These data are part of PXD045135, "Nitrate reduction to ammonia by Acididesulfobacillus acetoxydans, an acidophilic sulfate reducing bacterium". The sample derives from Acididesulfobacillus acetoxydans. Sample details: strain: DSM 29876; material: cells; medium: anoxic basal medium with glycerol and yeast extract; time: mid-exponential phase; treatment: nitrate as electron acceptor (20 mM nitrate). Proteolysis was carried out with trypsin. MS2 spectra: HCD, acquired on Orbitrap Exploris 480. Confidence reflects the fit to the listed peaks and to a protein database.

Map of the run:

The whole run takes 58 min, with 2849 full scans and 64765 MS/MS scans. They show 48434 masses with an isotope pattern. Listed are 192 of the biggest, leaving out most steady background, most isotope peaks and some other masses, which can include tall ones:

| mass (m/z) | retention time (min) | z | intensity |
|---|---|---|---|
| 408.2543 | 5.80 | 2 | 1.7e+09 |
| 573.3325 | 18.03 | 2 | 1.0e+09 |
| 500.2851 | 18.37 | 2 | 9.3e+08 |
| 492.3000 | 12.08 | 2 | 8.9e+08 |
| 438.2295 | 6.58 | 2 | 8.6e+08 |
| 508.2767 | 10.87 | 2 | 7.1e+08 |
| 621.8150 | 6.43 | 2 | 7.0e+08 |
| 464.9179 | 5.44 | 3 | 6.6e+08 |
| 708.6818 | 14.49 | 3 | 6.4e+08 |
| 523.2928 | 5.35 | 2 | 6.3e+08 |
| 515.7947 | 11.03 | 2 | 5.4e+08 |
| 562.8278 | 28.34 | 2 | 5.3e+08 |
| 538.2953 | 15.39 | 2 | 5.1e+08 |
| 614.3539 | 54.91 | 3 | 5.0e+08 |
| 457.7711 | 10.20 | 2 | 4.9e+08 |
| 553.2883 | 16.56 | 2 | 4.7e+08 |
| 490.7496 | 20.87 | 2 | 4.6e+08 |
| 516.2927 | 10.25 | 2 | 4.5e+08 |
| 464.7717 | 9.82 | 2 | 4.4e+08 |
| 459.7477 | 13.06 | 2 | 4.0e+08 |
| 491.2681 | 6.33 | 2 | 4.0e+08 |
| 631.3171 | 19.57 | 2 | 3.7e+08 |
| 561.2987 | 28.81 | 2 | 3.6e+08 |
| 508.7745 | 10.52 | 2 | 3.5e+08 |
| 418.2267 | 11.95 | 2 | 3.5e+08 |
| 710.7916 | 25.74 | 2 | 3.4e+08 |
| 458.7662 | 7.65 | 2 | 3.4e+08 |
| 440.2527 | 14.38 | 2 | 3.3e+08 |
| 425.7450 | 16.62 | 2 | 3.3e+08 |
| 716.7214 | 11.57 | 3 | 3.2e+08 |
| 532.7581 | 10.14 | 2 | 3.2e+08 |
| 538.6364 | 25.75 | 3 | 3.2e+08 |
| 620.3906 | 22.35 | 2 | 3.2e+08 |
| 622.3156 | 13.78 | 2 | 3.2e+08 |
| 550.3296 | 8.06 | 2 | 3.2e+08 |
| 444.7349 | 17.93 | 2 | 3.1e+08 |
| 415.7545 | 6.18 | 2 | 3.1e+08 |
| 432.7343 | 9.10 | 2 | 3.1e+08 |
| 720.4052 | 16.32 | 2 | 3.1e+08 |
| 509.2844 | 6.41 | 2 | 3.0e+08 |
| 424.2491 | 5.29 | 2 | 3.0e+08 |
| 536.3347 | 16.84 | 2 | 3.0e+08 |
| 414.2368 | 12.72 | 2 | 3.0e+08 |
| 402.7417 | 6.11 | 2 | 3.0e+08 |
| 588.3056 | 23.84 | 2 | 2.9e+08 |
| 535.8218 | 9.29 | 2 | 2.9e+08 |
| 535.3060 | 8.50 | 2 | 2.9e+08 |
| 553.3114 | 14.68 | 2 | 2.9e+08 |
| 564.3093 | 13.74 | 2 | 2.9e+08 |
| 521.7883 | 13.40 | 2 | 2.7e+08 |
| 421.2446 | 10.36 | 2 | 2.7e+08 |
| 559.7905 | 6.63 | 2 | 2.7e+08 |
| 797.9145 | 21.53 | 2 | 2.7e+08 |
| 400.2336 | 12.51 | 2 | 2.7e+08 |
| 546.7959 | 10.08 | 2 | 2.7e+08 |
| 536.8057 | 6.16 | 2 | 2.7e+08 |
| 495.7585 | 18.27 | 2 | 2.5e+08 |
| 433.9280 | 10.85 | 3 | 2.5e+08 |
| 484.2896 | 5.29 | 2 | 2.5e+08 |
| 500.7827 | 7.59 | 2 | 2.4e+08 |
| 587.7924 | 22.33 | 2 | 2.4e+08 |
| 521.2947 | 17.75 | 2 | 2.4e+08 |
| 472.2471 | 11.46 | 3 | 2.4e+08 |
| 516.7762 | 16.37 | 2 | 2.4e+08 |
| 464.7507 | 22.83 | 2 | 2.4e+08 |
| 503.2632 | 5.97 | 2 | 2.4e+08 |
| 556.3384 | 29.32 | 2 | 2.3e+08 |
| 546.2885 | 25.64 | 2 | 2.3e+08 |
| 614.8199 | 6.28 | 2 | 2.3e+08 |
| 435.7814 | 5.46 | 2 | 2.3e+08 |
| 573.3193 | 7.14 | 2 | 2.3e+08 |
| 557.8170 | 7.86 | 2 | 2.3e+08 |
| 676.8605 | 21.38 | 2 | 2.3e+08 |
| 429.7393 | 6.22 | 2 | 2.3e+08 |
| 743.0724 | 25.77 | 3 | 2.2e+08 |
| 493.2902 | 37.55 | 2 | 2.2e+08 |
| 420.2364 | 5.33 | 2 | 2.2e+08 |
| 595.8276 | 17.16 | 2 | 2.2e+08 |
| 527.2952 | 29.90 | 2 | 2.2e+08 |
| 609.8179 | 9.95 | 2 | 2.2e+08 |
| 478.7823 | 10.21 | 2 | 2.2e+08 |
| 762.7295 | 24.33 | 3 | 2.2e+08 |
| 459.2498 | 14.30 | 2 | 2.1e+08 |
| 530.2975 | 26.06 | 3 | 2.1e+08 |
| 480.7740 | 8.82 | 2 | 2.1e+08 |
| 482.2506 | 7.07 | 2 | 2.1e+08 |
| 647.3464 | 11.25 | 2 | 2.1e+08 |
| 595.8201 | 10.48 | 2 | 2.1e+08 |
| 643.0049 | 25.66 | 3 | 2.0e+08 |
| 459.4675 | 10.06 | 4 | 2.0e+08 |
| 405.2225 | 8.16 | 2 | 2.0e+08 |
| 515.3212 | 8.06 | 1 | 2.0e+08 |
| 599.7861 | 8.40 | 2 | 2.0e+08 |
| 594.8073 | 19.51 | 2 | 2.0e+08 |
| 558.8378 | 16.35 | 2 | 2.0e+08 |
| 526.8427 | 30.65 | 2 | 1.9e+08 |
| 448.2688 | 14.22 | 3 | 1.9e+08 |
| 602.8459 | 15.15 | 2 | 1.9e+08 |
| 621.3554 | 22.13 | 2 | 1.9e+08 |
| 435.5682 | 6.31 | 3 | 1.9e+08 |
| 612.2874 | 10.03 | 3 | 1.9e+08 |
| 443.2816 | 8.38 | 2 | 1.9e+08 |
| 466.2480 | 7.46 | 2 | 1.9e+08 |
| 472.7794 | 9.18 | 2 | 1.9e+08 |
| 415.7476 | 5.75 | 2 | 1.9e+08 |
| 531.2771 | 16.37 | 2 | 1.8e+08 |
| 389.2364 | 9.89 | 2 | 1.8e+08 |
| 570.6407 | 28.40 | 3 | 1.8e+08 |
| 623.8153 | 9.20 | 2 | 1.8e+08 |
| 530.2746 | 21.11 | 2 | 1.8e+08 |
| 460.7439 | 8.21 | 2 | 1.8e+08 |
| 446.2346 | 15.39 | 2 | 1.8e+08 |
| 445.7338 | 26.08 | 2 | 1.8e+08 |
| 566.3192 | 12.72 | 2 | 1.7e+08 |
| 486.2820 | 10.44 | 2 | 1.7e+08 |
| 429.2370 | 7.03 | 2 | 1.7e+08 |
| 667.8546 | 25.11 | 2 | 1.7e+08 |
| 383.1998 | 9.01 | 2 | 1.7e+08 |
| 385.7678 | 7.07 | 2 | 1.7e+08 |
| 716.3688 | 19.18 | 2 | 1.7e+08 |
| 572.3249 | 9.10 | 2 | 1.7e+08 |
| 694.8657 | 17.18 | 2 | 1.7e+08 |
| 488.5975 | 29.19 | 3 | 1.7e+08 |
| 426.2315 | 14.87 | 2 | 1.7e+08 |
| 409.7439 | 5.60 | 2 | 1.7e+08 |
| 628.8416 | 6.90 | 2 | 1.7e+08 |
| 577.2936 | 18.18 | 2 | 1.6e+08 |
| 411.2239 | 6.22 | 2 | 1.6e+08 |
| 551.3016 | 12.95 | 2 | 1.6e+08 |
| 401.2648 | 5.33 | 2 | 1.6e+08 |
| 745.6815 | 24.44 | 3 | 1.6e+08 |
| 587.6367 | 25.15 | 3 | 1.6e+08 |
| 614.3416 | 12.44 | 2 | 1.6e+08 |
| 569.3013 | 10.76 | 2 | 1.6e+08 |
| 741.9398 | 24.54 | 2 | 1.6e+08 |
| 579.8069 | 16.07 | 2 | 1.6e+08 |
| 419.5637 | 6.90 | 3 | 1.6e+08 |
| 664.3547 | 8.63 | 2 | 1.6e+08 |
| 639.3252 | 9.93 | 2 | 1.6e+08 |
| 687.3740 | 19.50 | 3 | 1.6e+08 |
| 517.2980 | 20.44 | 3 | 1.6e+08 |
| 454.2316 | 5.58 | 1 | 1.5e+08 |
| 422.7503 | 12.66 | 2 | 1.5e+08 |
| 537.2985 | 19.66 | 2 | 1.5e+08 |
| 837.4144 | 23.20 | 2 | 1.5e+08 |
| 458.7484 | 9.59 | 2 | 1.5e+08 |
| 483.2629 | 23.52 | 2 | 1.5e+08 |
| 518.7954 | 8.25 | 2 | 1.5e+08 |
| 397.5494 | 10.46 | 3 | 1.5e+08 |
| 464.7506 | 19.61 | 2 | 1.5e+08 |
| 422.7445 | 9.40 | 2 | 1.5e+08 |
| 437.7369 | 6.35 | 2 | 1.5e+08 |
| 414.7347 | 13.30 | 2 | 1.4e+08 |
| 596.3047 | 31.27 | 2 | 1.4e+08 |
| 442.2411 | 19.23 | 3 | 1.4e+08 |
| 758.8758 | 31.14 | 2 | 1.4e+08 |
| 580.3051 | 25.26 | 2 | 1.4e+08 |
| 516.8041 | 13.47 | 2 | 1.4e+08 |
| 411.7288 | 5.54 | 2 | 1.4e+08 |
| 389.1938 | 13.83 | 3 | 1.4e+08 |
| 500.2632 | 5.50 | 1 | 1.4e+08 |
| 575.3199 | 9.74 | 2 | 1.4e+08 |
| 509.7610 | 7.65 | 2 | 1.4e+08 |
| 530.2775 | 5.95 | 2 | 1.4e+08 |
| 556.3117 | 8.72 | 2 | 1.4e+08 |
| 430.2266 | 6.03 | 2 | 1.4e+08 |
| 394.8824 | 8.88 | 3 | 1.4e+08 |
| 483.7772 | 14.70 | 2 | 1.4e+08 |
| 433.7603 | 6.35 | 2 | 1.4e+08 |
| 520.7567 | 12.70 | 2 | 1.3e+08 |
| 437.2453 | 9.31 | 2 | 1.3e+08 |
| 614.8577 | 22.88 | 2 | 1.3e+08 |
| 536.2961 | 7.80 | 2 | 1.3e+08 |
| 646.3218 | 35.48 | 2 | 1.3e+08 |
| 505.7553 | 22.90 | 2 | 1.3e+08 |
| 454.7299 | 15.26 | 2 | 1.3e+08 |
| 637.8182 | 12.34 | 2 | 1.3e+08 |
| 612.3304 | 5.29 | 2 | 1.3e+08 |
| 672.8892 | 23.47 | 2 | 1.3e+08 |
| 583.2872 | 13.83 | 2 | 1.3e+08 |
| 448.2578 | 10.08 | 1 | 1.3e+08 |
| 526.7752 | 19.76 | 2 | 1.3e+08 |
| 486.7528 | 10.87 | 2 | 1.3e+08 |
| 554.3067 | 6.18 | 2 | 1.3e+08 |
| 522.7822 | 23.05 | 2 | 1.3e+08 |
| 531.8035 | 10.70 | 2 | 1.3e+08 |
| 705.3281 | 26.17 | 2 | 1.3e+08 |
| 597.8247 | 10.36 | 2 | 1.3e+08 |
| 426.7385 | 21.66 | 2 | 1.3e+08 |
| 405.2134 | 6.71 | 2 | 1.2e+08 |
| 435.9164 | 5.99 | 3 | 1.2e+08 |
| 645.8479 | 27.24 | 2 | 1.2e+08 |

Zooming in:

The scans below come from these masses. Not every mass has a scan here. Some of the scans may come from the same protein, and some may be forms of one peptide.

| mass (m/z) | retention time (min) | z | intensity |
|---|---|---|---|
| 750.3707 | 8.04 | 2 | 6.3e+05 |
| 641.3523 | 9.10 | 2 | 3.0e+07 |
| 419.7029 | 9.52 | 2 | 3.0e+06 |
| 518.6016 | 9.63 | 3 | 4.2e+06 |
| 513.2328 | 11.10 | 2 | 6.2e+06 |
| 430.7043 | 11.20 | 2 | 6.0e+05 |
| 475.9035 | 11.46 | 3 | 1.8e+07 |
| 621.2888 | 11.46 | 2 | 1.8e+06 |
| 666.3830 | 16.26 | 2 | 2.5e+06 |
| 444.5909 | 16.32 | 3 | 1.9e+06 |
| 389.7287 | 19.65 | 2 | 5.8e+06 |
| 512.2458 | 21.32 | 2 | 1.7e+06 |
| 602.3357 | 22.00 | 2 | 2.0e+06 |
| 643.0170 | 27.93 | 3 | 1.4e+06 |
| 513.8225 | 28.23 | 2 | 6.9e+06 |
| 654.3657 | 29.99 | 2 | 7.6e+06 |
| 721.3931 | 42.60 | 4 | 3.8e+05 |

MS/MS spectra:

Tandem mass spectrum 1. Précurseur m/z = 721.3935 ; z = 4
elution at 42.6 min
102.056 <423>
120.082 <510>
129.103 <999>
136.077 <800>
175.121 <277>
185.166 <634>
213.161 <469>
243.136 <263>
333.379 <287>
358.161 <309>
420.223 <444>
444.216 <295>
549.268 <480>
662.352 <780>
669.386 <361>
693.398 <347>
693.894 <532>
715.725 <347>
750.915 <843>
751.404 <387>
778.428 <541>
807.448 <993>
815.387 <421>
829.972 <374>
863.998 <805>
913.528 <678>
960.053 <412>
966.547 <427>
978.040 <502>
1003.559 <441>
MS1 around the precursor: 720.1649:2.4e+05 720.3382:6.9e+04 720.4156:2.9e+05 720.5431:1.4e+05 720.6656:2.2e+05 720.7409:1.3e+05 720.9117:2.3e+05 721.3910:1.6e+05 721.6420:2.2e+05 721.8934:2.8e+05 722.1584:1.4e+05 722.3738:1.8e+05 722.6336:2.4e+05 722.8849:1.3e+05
Peaks accounted for: 693.398 is y13^2+; 750.915 is y14^2+ +D; 807.448 is y15^2+ +L; 863.998 is y16^2+ +L; 913.528 is y17^2+ +V; 978.040 is y18^2+ +E; 815.387 is b7; 129.103 is y1-18; 358.161 is internal-DLE; 102.056 is imm(E); 693.894 is y13^2+ 13C
Peptide call: LQQMAQDLEVLLDEGEAGRIDLGKLK (0.90)

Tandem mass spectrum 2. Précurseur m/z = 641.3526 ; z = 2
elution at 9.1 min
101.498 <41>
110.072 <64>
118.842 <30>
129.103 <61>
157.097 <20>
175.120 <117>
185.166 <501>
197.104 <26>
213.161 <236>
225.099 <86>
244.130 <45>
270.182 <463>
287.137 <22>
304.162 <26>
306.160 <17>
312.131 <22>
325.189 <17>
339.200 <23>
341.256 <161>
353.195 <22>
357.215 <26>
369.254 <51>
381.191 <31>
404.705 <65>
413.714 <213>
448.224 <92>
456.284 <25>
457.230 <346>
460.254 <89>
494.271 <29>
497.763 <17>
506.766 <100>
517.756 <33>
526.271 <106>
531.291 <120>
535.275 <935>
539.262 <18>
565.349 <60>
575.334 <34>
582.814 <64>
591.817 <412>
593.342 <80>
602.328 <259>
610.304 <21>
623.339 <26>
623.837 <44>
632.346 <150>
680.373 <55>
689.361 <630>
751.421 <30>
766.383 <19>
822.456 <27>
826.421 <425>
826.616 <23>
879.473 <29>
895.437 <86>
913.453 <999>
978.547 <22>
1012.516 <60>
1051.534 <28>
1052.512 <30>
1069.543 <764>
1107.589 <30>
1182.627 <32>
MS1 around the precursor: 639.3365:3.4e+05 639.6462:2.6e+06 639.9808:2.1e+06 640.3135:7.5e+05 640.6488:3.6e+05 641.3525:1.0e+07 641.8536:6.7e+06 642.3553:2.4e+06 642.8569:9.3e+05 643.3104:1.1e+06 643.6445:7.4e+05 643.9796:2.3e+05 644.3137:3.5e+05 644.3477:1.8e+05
Peaks accounted for: 175.120 is y1 +R; 304.162 is y2 +E; 460.254 is y4 +GV; 531.291 is y5 +A; 602.328 is y6 +A; 689.361 is y7 +S; 826.421 is y8 +H; 413.714 is y8^2+; 913.453 is y9 +S; 457.230 is y9^2+; 1012.516 is y10 +V; 506.766 is y10^2+; 1069.543 is y11 +G; 535.275 is y11^2+; 1182.627 is y12 +I; 591.817 is y12^2+; 213.161 is b2 +VI; 270.182 is b3 +G; 369.254 is b4 +V; 456.284 is b5 +S; 593.342 is b6 +H; 680.373 is b7 +S; 751.421 is b8 +A; 822.456 is b9 +A; 879.473 is b10 +G; 978.547 is b11 +V; 1107.589 is b12 +E; 287.137 is y2-17; 404.705 is y8-18^2+; 895.437 is y9-18; 448.224 is y9-18^2+; 497.763 is y10-18^2+; 1051.534 is y11-18; 1052.512 is y11-17; 526.271 is y11-18^2+; 582.814 is y12-18^2+; 575.334 is b6-18; 185.166 is a2; 341.256 is a4; 565.349 is a6; 632.346 is parent-18^2+; 129.103 is internal-GV-28; 157.097 is internal-GV; 197.104 is internal-SH-28; 225.099 is internal-SH; 244.130 is internal-GVS; 312.131 is internal-SHS; 357.215 is internal-IGVS; 381.191 is internal-GVSH; 110.072 is imm(H)
Peptide call: VIGVSHSAAGVER (0.99)

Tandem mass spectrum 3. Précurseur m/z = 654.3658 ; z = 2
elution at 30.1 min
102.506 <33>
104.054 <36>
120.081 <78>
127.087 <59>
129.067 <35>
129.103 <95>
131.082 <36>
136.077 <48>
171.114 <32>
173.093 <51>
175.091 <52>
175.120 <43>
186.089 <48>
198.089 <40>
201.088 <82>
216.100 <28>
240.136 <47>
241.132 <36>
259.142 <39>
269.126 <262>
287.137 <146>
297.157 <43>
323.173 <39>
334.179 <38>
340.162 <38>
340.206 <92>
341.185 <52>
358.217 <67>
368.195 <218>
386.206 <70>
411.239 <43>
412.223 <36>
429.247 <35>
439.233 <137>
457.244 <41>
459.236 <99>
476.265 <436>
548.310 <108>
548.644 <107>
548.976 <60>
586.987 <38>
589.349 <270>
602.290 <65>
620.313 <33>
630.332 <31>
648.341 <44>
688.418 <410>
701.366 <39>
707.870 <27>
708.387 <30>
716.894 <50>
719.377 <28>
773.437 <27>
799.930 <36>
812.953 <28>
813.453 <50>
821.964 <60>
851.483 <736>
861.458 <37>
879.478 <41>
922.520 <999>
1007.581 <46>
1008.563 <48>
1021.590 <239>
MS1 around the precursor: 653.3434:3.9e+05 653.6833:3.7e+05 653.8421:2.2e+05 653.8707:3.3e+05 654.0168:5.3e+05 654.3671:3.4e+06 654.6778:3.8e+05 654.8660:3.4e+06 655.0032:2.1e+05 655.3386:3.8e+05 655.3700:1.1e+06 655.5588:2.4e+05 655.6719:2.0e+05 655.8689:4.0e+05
Peaks accounted for: 175.120 is y1 +R; 476.265 is y4 +PGF; 589.349 is y5 +I; 688.418 is y6 +V; 851.483 is y7 +Y; 922.520 is y8 +A; 1021.590 is y9 +V; 129.067 is b2 +AG; 186.089 is b3 +G; 287.137 is b4 +T; 386.206 is b5 +V; 457.244 is b6 +A; 620.313 is b7 +Y; 719.377 is b8 +V; 459.236 is y4-17; 269.126 is b4-18; 368.195 is b5-18; 439.233 is b6-18; 701.366 is b8-18; 259.142 is a4; 429.247 is a6; 171.114 is internal-VA; 198.089 is internal-GGT-18; 216.100 is internal-GGT; 334.179 is internal-VAY; 120.081 is imm(F); 136.077 is imm(Y)
Peptide call: AGGTVAYVIPGFR (0.99)

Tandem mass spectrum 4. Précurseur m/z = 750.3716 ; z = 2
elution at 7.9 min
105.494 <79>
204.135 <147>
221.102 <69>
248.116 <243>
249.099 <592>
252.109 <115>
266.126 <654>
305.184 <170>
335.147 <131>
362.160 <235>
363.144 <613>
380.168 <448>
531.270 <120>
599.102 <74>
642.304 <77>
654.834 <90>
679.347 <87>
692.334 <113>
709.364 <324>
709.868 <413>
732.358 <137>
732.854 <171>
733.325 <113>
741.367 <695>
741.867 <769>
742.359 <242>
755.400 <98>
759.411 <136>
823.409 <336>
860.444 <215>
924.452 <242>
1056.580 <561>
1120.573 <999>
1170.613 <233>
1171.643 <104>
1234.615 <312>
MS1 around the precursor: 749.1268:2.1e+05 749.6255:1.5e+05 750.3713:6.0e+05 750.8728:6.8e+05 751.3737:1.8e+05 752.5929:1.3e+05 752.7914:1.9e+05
Peaks accounted for: 204.135 is y2 +GK; 305.184 is y3 +T; 679.347 is y7; 823.409 is y9 +GS; 924.452 is y10 +T; 1120.573 is y12 +PV; 1234.615 is y13 +N; 266.126 is b2 +QH; 380.168 is b3 +N; 1056.580 is y12-64; 1170.613 is y13-64; 248.116 is b2-18; 249.099 is b2-17; 362.160 is b3-18; 363.144 is b3-17; 741.367 is parent-18^2+; 741.867 is parent-17^2+; 252.109 is internal-HN
Peptide call: QHNPVTGSGGM(ox)LTGK (0.99)

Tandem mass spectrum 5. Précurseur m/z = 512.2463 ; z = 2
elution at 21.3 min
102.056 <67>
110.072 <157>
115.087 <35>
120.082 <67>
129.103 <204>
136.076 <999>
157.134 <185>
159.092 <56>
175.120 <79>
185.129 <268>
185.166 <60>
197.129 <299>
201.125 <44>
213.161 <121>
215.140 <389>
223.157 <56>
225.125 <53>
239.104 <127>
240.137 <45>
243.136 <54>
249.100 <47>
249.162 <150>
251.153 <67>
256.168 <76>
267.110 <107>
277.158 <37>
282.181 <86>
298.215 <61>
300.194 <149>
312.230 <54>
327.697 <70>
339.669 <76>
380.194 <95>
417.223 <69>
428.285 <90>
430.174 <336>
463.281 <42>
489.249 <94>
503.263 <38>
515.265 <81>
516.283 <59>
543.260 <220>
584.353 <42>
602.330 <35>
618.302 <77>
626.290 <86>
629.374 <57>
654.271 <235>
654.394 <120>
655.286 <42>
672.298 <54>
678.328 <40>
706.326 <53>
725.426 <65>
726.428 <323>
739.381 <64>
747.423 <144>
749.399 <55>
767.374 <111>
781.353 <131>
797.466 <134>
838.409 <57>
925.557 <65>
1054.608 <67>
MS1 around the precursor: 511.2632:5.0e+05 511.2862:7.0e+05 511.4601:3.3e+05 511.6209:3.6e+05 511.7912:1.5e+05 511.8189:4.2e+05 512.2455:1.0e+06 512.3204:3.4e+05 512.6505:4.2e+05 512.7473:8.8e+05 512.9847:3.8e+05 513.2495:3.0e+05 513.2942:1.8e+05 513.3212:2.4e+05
Peaks accounted for: 239.104 is y2 +YG; 489.249 is y4 +HI; 781.353 is y6 +YE; 243.136 is b2 +EL; 672.298 is b5 +YEH; 225.125 is b2-18; 767.374 is b6-18; 102.056 is a1; 215.140 is a2; 380.194 is internal-EHI; 430.174 is internal-YEH; 543.260 is internal-LYEH; 110.072 is imm(H); 136.076 is imm(Y)
Peptide call: ELYEHIYG (0.98)

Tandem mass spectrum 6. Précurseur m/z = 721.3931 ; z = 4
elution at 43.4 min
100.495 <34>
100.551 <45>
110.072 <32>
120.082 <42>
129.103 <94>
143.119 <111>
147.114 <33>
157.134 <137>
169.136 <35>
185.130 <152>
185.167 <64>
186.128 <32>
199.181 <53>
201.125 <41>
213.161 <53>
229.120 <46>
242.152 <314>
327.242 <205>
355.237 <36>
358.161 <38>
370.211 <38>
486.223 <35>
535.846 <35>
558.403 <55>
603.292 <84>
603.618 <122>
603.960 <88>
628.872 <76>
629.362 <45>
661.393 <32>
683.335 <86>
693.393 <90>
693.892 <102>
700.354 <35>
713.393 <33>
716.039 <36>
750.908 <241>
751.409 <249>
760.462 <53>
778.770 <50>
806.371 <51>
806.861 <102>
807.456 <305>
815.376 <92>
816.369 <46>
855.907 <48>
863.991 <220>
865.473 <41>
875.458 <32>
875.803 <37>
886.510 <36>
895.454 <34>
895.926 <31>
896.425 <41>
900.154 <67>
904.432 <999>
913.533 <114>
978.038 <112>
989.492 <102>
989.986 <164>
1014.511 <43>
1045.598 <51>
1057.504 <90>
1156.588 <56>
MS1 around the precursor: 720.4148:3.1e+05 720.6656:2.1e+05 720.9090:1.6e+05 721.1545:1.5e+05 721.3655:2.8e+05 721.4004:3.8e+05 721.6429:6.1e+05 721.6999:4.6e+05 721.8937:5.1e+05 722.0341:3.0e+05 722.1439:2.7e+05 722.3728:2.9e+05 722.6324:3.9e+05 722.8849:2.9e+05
The same precursor as scan 1. Shared peaks include scan 1's b7, y13^2+, y14^2+, y15^2+, y16^2+, y17^2+ and y18^2+.
Peaks accounted for: 147.114 is y1 +K; 558.403 is y5; 535.846 is y10^2+; 628.872 is y12^2+ +GE; 693.393 is y13^2+ +E; 750.908 is y14^2+ +D; 807.456 is y15^2+ +L; 863.991 is y16^2+ +L; 913.533 is y17^2+ +V; 978.038 is y18^2+ +E; 242.152 is b2 +LQ; 370.211 is b3 +Q; 700.354 is b6 +MAQ; 815.376 is b7 +D; 1057.504 is b9 +LE; 1156.588 is b10 +V; 129.103 is y1-18; 683.335 is b6-17; 358.161 is internal-DLE; 486.223 is internal-QDLE; 693.892 is y13^2+ 13C; 751.409 is y14^2+ 13C
Peptide call: LQQMAQDLEVLLDEGEAGRIDLGKLK (0.99)

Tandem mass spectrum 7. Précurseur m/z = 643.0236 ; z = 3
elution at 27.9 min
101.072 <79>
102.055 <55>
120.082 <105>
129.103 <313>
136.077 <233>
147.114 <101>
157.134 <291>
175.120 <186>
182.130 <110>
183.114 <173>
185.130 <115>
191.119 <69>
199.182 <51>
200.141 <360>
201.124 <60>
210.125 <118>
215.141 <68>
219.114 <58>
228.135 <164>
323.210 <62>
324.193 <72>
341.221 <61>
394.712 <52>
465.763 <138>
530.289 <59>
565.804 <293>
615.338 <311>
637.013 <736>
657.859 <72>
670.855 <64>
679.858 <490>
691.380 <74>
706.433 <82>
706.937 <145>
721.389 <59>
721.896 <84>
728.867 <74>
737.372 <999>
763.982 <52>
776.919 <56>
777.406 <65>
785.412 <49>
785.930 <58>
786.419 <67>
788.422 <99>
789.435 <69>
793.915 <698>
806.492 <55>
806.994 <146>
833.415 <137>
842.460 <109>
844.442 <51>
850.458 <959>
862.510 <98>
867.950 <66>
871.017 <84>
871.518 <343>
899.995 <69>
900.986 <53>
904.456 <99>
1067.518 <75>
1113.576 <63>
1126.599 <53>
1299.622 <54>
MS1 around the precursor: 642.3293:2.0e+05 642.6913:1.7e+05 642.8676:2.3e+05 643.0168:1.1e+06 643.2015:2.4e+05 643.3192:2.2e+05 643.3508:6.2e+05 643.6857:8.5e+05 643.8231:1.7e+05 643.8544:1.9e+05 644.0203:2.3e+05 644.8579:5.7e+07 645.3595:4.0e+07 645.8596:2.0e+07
Peaks accounted for: 175.120 is y1 +R; 465.763 is y8^2+; 530.289 is y9^2+ +E; 565.804 is y10^2+ +A; 615.338 is y11^2+ +V; 679.858 is y12^2+ +E; 737.372 is y13^2+ +D; 793.915 is y14^2+ +L; 850.458 is y15^2+ +L; 899.995 is y16^2+ +V; 228.135 is b2 +QV; 341.221 is b3 +L; 1113.576 is y10-17; 670.855 is y12-18^2+; 728.867 is y13-17^2+; 210.125 is b2-18; 323.210 is b3-18; 324.193 is b3-17; 101.072 is a1; 200.141 is a2; 637.013 is parent-18^3+; 215.141 is internal-LT; 102.055 is imm(E)
Peptide call: QVLLDEVAEGNLTRVDR (0.90)

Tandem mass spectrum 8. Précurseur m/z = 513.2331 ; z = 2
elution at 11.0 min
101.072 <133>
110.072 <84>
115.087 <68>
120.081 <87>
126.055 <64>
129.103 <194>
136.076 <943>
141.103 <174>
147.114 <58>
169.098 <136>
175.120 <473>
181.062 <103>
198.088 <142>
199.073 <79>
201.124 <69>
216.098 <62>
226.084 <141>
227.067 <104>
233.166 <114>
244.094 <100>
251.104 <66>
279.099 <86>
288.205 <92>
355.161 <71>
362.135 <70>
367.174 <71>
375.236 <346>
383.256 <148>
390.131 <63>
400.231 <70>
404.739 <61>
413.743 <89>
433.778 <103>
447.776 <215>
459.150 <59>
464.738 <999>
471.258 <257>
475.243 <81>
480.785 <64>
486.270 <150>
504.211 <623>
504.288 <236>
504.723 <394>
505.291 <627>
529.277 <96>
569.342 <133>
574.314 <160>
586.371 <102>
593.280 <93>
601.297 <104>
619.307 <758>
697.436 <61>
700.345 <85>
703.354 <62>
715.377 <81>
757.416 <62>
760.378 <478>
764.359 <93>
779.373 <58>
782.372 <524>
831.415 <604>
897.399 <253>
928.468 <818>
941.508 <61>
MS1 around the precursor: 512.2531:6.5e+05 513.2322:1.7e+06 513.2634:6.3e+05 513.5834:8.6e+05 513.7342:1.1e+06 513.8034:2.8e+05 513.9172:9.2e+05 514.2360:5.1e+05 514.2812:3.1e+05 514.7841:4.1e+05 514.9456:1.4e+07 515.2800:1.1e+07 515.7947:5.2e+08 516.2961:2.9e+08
Peaks accounted for: 175.120 is y1 +R; 288.205 is y2 +I; 375.236 is y3 +S; 619.307 is y5 +DE; 782.372 is y6 +Y; 897.399 is y7 +D; 244.094 is b2 +QD; 486.270 is y4-18; 601.297 is y5-18; 764.359 is y6-18; 226.084 is b2-18; 227.067 is b2-17; 390.131 is b3-17; 101.072 is a1; 216.098 is a2; 504.723 is parent-17^2+; 136.076 is imm(Y)
Peptide call: QDYDESIR (0.99)

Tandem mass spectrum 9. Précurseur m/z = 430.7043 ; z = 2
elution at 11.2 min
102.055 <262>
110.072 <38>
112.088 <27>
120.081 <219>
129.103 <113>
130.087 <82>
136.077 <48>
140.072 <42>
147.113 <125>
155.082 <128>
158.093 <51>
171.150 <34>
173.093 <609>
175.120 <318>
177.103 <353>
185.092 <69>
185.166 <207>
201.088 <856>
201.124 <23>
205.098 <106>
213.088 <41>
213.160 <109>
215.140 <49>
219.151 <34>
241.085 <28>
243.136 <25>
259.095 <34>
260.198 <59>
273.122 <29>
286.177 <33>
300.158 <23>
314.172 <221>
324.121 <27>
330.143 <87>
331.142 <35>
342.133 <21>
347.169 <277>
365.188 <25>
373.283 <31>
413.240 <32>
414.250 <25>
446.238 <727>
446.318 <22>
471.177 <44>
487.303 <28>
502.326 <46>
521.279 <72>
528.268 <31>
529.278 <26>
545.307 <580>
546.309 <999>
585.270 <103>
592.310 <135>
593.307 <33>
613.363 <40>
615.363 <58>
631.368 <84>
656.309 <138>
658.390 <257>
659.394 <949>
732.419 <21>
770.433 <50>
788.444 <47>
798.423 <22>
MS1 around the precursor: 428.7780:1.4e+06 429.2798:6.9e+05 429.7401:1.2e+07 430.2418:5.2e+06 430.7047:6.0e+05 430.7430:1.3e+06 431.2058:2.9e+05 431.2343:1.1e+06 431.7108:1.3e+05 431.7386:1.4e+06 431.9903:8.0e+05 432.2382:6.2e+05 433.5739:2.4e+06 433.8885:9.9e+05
Peaks accounted for: 147.113 is y1 +K; 365.188 is y3 +M(ox)A; 585.270 is y5 +GY; 656.309 is y6 +A; 205.098 is b2 +GF; 129.103 is y1-18; 130.087 is y1-17; 201.124 is y2-17; 592.310 is y6-64; 177.103 is a2; 120.081 is imm(F); 136.077 is imm(Y)
Peptide call: GFAGYM(ox)AK (0.90)
Likely interfering peptide: AEIVVGDR, 2+, precursor 429.74. Ions: 175.120 is y1; 201.088 is b2; 314.172 is b3; 347.169 is y3; 413.240 is b4; 446.238 is y4; 545.307 is y5; 658.390 is y6

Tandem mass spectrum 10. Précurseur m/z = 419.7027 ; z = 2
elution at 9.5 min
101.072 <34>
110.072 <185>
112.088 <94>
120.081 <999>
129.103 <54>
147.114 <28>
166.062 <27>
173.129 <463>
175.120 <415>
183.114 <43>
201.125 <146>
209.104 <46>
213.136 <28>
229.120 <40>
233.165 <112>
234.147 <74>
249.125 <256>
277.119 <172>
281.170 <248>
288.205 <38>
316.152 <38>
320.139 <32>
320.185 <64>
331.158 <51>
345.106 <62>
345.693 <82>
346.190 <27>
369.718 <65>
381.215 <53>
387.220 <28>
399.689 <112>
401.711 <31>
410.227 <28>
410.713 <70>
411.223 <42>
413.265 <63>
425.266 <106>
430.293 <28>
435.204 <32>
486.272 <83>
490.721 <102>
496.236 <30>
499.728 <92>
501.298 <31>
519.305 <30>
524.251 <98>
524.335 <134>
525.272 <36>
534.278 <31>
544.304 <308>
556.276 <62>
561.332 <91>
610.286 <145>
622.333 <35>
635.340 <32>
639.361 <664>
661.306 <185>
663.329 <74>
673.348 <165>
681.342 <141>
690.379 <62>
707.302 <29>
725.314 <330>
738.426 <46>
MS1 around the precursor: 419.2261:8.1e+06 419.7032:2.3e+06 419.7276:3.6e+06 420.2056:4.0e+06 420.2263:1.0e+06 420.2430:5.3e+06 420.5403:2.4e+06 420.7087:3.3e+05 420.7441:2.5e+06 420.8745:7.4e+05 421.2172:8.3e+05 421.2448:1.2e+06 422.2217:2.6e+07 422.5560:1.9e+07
Peaks accounted for: 147.114 is y1 +K; 234.147 is y2 +S; 381.215 is y3 +F; 610.286 is y5 +ND; 725.314 is y6 +D; 229.120 is b2 +LD; 129.103 is y1-18; 707.302 is y6-18; 201.125 is a2; 345.106 is internal-DND; 120.081 is imm(F)
Peptide call: LDNDFSK (0.99)
Likely interfering peptide: TVDVHIR, 2+, precursor 420.24. Ions: 175.120 is y1; 288.205 is y2; 316.152 is b3; 425.266 is y3; 524.335 is y4; 639.361 is y5; 738.426 is y6

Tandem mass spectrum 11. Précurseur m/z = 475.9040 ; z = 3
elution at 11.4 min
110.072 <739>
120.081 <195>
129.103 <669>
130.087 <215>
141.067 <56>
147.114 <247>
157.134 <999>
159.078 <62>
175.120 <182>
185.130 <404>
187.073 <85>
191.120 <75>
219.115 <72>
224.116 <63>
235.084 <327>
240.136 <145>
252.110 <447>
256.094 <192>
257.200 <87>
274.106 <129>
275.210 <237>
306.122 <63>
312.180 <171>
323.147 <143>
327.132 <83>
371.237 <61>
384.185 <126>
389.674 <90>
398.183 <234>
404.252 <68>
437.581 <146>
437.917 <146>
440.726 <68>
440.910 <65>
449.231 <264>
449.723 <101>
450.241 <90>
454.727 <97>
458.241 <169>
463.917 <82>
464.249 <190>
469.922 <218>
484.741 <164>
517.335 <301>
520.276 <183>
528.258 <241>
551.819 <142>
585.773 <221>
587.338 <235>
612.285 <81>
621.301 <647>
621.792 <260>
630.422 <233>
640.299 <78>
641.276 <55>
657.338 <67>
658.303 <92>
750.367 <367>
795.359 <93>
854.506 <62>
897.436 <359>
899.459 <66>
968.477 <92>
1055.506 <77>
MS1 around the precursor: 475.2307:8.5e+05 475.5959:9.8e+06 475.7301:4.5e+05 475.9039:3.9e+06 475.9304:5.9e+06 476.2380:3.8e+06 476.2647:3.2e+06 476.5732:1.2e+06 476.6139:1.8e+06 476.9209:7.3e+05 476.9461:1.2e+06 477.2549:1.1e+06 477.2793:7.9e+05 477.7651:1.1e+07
Peaks accounted for: 175.120 is y1 +R; 312.180 is y2 +H; 520.276 is y4 +AH; 750.367 is y6 +ET; 897.436 is y7 +F; 968.477 is y8 +A; 484.741 is y8^2+; 1055.506 is y9 +S; 528.258 is y9^2+; 585.773 is y10^2+ +D; 185.130 is b2 +AL; 612.285 is y11-18^2+; 157.134 is a2; 256.094 is internal-ADS-18; 274.106 is internal-ADS; 110.072 is imm(H); 120.081 is imm(F)
Peptide call: ALADSAFETAHHR (0.99)
Likely interfering peptide: NHAFTSHILEKK, 3+, precursor 475.60. Ions: 147.114 is y1; 252.110 is b2; 275.210 is y2; 323.147 is b3; 404.252 is y3; 517.335 is y4; 630.422 is y5; 795.359 is b7

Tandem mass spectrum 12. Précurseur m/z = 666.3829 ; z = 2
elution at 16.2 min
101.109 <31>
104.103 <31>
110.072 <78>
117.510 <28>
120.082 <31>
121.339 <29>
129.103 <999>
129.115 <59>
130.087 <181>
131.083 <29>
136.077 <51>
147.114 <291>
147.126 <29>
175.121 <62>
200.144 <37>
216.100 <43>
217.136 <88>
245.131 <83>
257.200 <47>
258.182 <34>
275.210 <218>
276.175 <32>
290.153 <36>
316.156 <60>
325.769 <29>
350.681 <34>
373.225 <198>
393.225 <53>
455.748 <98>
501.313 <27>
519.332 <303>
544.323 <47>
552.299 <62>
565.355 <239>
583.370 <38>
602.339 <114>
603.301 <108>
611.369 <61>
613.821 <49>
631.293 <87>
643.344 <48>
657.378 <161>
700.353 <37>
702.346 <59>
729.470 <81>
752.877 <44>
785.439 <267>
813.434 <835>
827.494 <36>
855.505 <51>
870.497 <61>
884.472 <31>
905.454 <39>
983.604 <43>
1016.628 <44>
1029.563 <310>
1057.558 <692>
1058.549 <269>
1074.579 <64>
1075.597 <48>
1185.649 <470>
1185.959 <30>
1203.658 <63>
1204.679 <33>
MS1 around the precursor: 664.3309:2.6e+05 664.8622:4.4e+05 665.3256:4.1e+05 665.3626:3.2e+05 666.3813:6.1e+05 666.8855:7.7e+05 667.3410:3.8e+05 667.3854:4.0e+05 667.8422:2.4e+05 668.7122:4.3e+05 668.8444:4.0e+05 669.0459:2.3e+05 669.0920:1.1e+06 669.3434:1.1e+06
Peaks accounted for: 147.114 is y1 +K; 275.210 is y2 +K; 519.332 is y4 +PF; 729.470 is y6 +PI; 1016.628 is y8 +MR; 565.355 is y9^2+ +I; 316.156 is b3 +SDI; 603.301 is b5 +MR; 700.353 is b6 +P; 350.681 is b6^2+; 813.434 is b7 +I; 455.748 is b8^2+ +P; 1057.558 is b9 +F; 1185.649 is b10 +K; 129.103 is y1-18; 130.087 is y1-17; 257.200 is y2-18; 258.182 is y2-17; 785.439 is a7; 1029.563 is a9; 657.378 is parent-18^2+; 217.136 is internal-PF-28; 245.131 is internal-PF; 276.175 is internal-FK; 373.225 is internal-PFK; 101.109 is imm(K); 120.082 is imm(F); 129.115 is imm(R)
Peptide call: SDIMRPIPFKK (0.99)

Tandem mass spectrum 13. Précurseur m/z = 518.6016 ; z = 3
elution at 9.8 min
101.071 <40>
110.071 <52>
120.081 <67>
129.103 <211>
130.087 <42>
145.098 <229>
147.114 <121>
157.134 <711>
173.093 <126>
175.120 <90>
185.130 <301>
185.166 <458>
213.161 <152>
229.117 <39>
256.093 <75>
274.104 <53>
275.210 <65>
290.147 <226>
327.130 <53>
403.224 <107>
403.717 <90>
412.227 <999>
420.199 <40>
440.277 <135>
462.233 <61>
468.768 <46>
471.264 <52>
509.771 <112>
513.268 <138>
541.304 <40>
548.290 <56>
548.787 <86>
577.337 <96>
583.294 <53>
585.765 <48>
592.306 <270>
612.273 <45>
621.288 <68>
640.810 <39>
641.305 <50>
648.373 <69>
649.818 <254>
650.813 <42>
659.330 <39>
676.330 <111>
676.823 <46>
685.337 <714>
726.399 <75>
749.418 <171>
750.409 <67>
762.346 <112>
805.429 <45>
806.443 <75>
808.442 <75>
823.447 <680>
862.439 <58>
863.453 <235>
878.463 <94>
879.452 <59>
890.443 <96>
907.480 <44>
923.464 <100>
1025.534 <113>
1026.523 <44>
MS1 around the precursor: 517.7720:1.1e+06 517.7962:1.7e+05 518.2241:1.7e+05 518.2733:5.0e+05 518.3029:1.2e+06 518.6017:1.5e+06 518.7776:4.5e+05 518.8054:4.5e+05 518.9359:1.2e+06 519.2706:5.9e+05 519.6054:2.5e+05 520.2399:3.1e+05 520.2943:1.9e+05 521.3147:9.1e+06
Relative to scan 11, the neutral mass is about 128.09 Da heavier. Recurring here: that scan's b2. Shifted by that mass, divided by the ion's charge: scan 11's y2 to 440.277 (y3 here), y4 to 648.373 (y5 here), y6 to 878.463 (y7 here), y7 to 1025.534 (y8 here), y8^2+ to 548.787 (y9^2+ here).
Peaks accounted for: 147.114 is y1 +K; 440.277 is y3 +HR; 577.337 is y4 +H; 648.373 is y5 +A; 749.418 is y6 +T; 878.463 is y7 +E; 1025.534 is y8 +F; 513.268 is y8^2+; 548.787 is y9^2+ +A; 592.306 is y10^2+ +S; 649.818 is y11^2+ +D; 685.337 is y12^2+ +A; 185.130 is b2 +AL; 676.330 is b7; 129.103 is y1-18; 130.087 is y1-17; 583.294 is y10-18^2+; 640.810 is y11-18^2+; 641.305 is y11-17^2+; 676.823 is y12-17^2+; 157.134 is a2; 145.098 is internal-TA-28; 173.093 is internal-TA; 256.093 is internal-ADS-18; 274.104 is internal-ADS; 110.071 is imm(H); 120.081 is imm(F)
Peptide call: ALADSAFETAHHRK (0.99)

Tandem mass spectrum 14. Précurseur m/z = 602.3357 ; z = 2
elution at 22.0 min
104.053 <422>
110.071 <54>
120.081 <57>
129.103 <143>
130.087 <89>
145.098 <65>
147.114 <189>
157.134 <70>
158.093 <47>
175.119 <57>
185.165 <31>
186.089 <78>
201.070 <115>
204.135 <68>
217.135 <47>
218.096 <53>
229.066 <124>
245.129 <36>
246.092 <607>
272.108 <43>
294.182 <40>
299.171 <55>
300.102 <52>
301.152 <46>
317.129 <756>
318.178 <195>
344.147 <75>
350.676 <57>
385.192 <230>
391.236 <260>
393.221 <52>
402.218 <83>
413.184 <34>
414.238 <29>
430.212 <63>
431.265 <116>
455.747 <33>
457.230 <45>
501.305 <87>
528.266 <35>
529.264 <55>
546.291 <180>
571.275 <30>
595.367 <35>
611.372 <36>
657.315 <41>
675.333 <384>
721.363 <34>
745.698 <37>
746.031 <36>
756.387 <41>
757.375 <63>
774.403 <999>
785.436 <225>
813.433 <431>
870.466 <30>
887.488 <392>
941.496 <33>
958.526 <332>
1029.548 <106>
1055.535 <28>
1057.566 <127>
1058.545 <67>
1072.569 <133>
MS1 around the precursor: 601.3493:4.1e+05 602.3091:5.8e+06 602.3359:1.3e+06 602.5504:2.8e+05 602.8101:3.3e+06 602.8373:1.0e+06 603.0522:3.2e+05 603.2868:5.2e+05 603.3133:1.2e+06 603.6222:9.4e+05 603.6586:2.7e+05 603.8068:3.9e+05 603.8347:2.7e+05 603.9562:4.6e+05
Relative to scan 12, the neutral mass is about 128.09 Da lighter. Recurring here: that scan's b6^2+, b7, b8^2+ and y1. Shifted by that mass, divided by the ion's charge: that scan's y4 to 391.236 (y3 here), y9^2+ to 501.305 (y8^2+ here).
Peaks accounted for: 147.114 is y1 +K; 294.182 is y2 +F; 391.236 is y3 +P; 501.305 is y8^2+; 350.676 is b6^2+; 813.433 is b7 +I; 455.747 is b8^2+ +P; 129.103 is y1-18; 130.087 is y1-17; 785.436 is a7; 104.053 is imm(M); 120.081 is imm(F)
Peptide call: SDIMRPIPFK (0.99)

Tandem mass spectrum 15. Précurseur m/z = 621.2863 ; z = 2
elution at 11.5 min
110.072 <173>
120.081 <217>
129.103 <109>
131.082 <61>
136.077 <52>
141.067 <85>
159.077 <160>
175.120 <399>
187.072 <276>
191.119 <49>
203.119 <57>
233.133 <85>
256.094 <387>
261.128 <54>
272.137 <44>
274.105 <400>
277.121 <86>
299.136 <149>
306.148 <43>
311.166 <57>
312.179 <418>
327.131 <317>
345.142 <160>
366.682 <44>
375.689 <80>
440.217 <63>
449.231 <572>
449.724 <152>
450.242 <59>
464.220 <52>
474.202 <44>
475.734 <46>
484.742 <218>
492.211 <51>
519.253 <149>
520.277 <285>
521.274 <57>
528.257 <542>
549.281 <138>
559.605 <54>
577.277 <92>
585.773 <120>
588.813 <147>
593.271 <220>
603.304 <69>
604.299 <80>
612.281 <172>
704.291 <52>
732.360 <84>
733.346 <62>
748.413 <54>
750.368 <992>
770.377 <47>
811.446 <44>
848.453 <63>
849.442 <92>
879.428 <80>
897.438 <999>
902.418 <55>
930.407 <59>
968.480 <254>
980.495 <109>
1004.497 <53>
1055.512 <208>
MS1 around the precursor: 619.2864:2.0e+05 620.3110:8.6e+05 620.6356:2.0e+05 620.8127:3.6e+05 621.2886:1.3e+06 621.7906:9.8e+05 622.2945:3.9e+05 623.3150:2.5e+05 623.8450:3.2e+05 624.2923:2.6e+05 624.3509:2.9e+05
Compared with scan 11, this peptide measures about 184.13 Da lighter. The two peak together, so the shorter may have broken off the longer in the ion source. The peaks in common include that scan's y4, y6, y7, y8, y8^2+, y9, y9^2+ and y10^2+.
Peaks accounted for: 175.120 is y1 +R; 312.179 is y2 +H; 520.277 is y4 +AH; 311.166 is y5^2+ +T; 750.368 is y6 +E; 375.689 is y6^2+; 897.438 is y7 +F; 968.480 is y8 +A; 484.742 is y8^2+; 1055.512 is y9 +S; 528.257 is y9^2+; 585.773 is y10^2+ +D; 187.072 is b2 +AD; 274.105 is b3 +S; 345.142 is b4 +A; 492.211 is b5 +F; 930.407 is b9; 604.299 is y5-17; 732.360 is y6-18; 733.346 is y6-17; 366.682 is y6-18^2+; 879.428 is y7-18; 440.217 is y7-18^2+; 475.734 is y8-18^2+; 519.253 is y9-18^2+; 256.094 is b3-18; 327.131 is b4-18; 474.202 is b5-18; 704.291 is b7-18; 159.077 is a2; 464.220 is a5; 612.281 is parent-18^2+; 277.121 is internal-FE; 306.148 is internal-SAF; 110.072 is imm(H); 120.081 is imm(F)
Peptide call: ADSAFETAHHR (0.99)

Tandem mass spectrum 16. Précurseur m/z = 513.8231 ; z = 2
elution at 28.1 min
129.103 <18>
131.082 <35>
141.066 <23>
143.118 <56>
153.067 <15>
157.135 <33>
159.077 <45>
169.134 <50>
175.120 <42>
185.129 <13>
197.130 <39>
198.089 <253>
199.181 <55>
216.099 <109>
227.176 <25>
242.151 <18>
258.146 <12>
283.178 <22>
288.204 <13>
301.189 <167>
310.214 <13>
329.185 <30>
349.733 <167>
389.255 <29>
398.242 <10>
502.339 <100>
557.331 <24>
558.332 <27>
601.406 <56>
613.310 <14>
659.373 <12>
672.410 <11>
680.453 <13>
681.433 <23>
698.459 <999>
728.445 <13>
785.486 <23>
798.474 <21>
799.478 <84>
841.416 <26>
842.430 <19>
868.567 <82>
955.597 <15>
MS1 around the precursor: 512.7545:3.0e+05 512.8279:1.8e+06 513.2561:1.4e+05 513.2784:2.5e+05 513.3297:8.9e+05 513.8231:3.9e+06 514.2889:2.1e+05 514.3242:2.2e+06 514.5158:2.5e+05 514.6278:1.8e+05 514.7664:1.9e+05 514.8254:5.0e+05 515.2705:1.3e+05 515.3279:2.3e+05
Peaks accounted for: 175.120 is y1 +R; 288.204 is y2 +L; 389.255 is y3 +T; 502.339 is y4 +L; 601.406 is y5 +V; 698.459 is y6 +P; 349.733 is y6^2+; 868.567 is y8 +GL; 955.597 is y9 +S; 159.077 is b2 +AS; 216.099 is b3 +G; 329.185 is b4 +L; 680.453 is y6-18; 681.433 is y6-17; 141.066 is b2-18; 198.089 is b3-18; 131.082 is a2; 301.189 is a4; 169.134 is internal-PV-28; 197.130 is internal-PV; 258.146 is internal-SGL; 310.214 is internal-LPV
Peptide call: ASGLPVLTLR (0.99)

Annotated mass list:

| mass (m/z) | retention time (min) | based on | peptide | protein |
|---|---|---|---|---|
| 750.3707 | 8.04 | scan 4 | QHNPVTGSGGM(ox)LTGK | L-erythro-3,5-diaminohexanoate dehydrogenase (A0A8S0XBM3) |
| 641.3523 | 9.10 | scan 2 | VIGVSHSAAGVER | L-erythro-3,5-diaminohexanoate dehydrogenase (A0A8S0XBM3) |
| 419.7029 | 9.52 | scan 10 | LDNDFSK | L-erythro-3,5-diaminohexanoate dehydrogenase (A0A8S0XBM3) |
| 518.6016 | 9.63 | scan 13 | ALADSAFETAHHRK | Selenate reductase, YgfK subunit (A0A8S0Y4I8) |
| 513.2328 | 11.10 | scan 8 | QDYDESIR | Selenate reductase, YgfK subunit (A0A8S0Y4I8) |
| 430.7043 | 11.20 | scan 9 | GFAGYM(ox)AK | Selenate reductase, YgfK subunit (A0A8S0Y4I8) |
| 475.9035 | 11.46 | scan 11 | ALADSAFETAHHR | Selenate reductase, YgfK subunit (A0A8S0Y4I8) |
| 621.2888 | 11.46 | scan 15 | ADSAFETAHHR | Selenate reductase, YgfK subunit (A0A8S0Y4I8) |
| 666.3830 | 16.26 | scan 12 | SDIMRPIPFKK | Selenate reductase, YgfK subunit (A0A8S0Y4I8) |
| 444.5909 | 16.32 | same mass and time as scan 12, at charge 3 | SDIMRPIPFKK | Selenate reductase, YgfK subunit (A0A8S0Y4I8) |
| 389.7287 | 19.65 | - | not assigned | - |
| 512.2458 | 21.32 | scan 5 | ELYEHIYG | L-erythro-3,5-diaminohexanoate dehydrogenase (A0A8S0XBM3) |
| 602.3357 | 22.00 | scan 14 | SDIMRPIPFK | Selenate reductase, YgfK subunit (A0A8S0Y4I8) |
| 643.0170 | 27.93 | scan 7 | QVLLDEVAEGNLTRVDR | Selenate reductase, YgfK subunit (A0A8S0Y4I8) |
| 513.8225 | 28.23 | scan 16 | ASGLPVLTLR | L-erythro-3,5-diaminohexanoate dehydrogenase (A0A8S0XBM3) |
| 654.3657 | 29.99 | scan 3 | AGGTVAYVIPGFR | Selenate reductase, YgfK subunit (A0A8S0Y4I8) |
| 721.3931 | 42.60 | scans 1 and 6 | LQQMAQDLEVLLDEGEAGRIDLGKLK | Selenate reductase, YgfK subunit (A0A8S0Y4I8) |

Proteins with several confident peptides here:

- Scans 1, 3, 6, 7, 8, 9, 11, 12, 13, 14 and 15: 10 peptides of Selenate reductase, YgfK subunit (DEACI_0297, A0A8S0Y4I8). These scans cover residues 2-12, 183-199, 388-427, 506-513, 525-532 and 592-604 of its 1058 residues.
- Scans 2, 4, 5, 10 and 16: 5 peptides of L-erythro-3,5-diaminohexanoate dehydrogenase (DEACI_2072, A0A8S0XBM3). These scans cover residues 26-32, 80-94, 222-234, 237-246 and 345-352 of its 352 residues.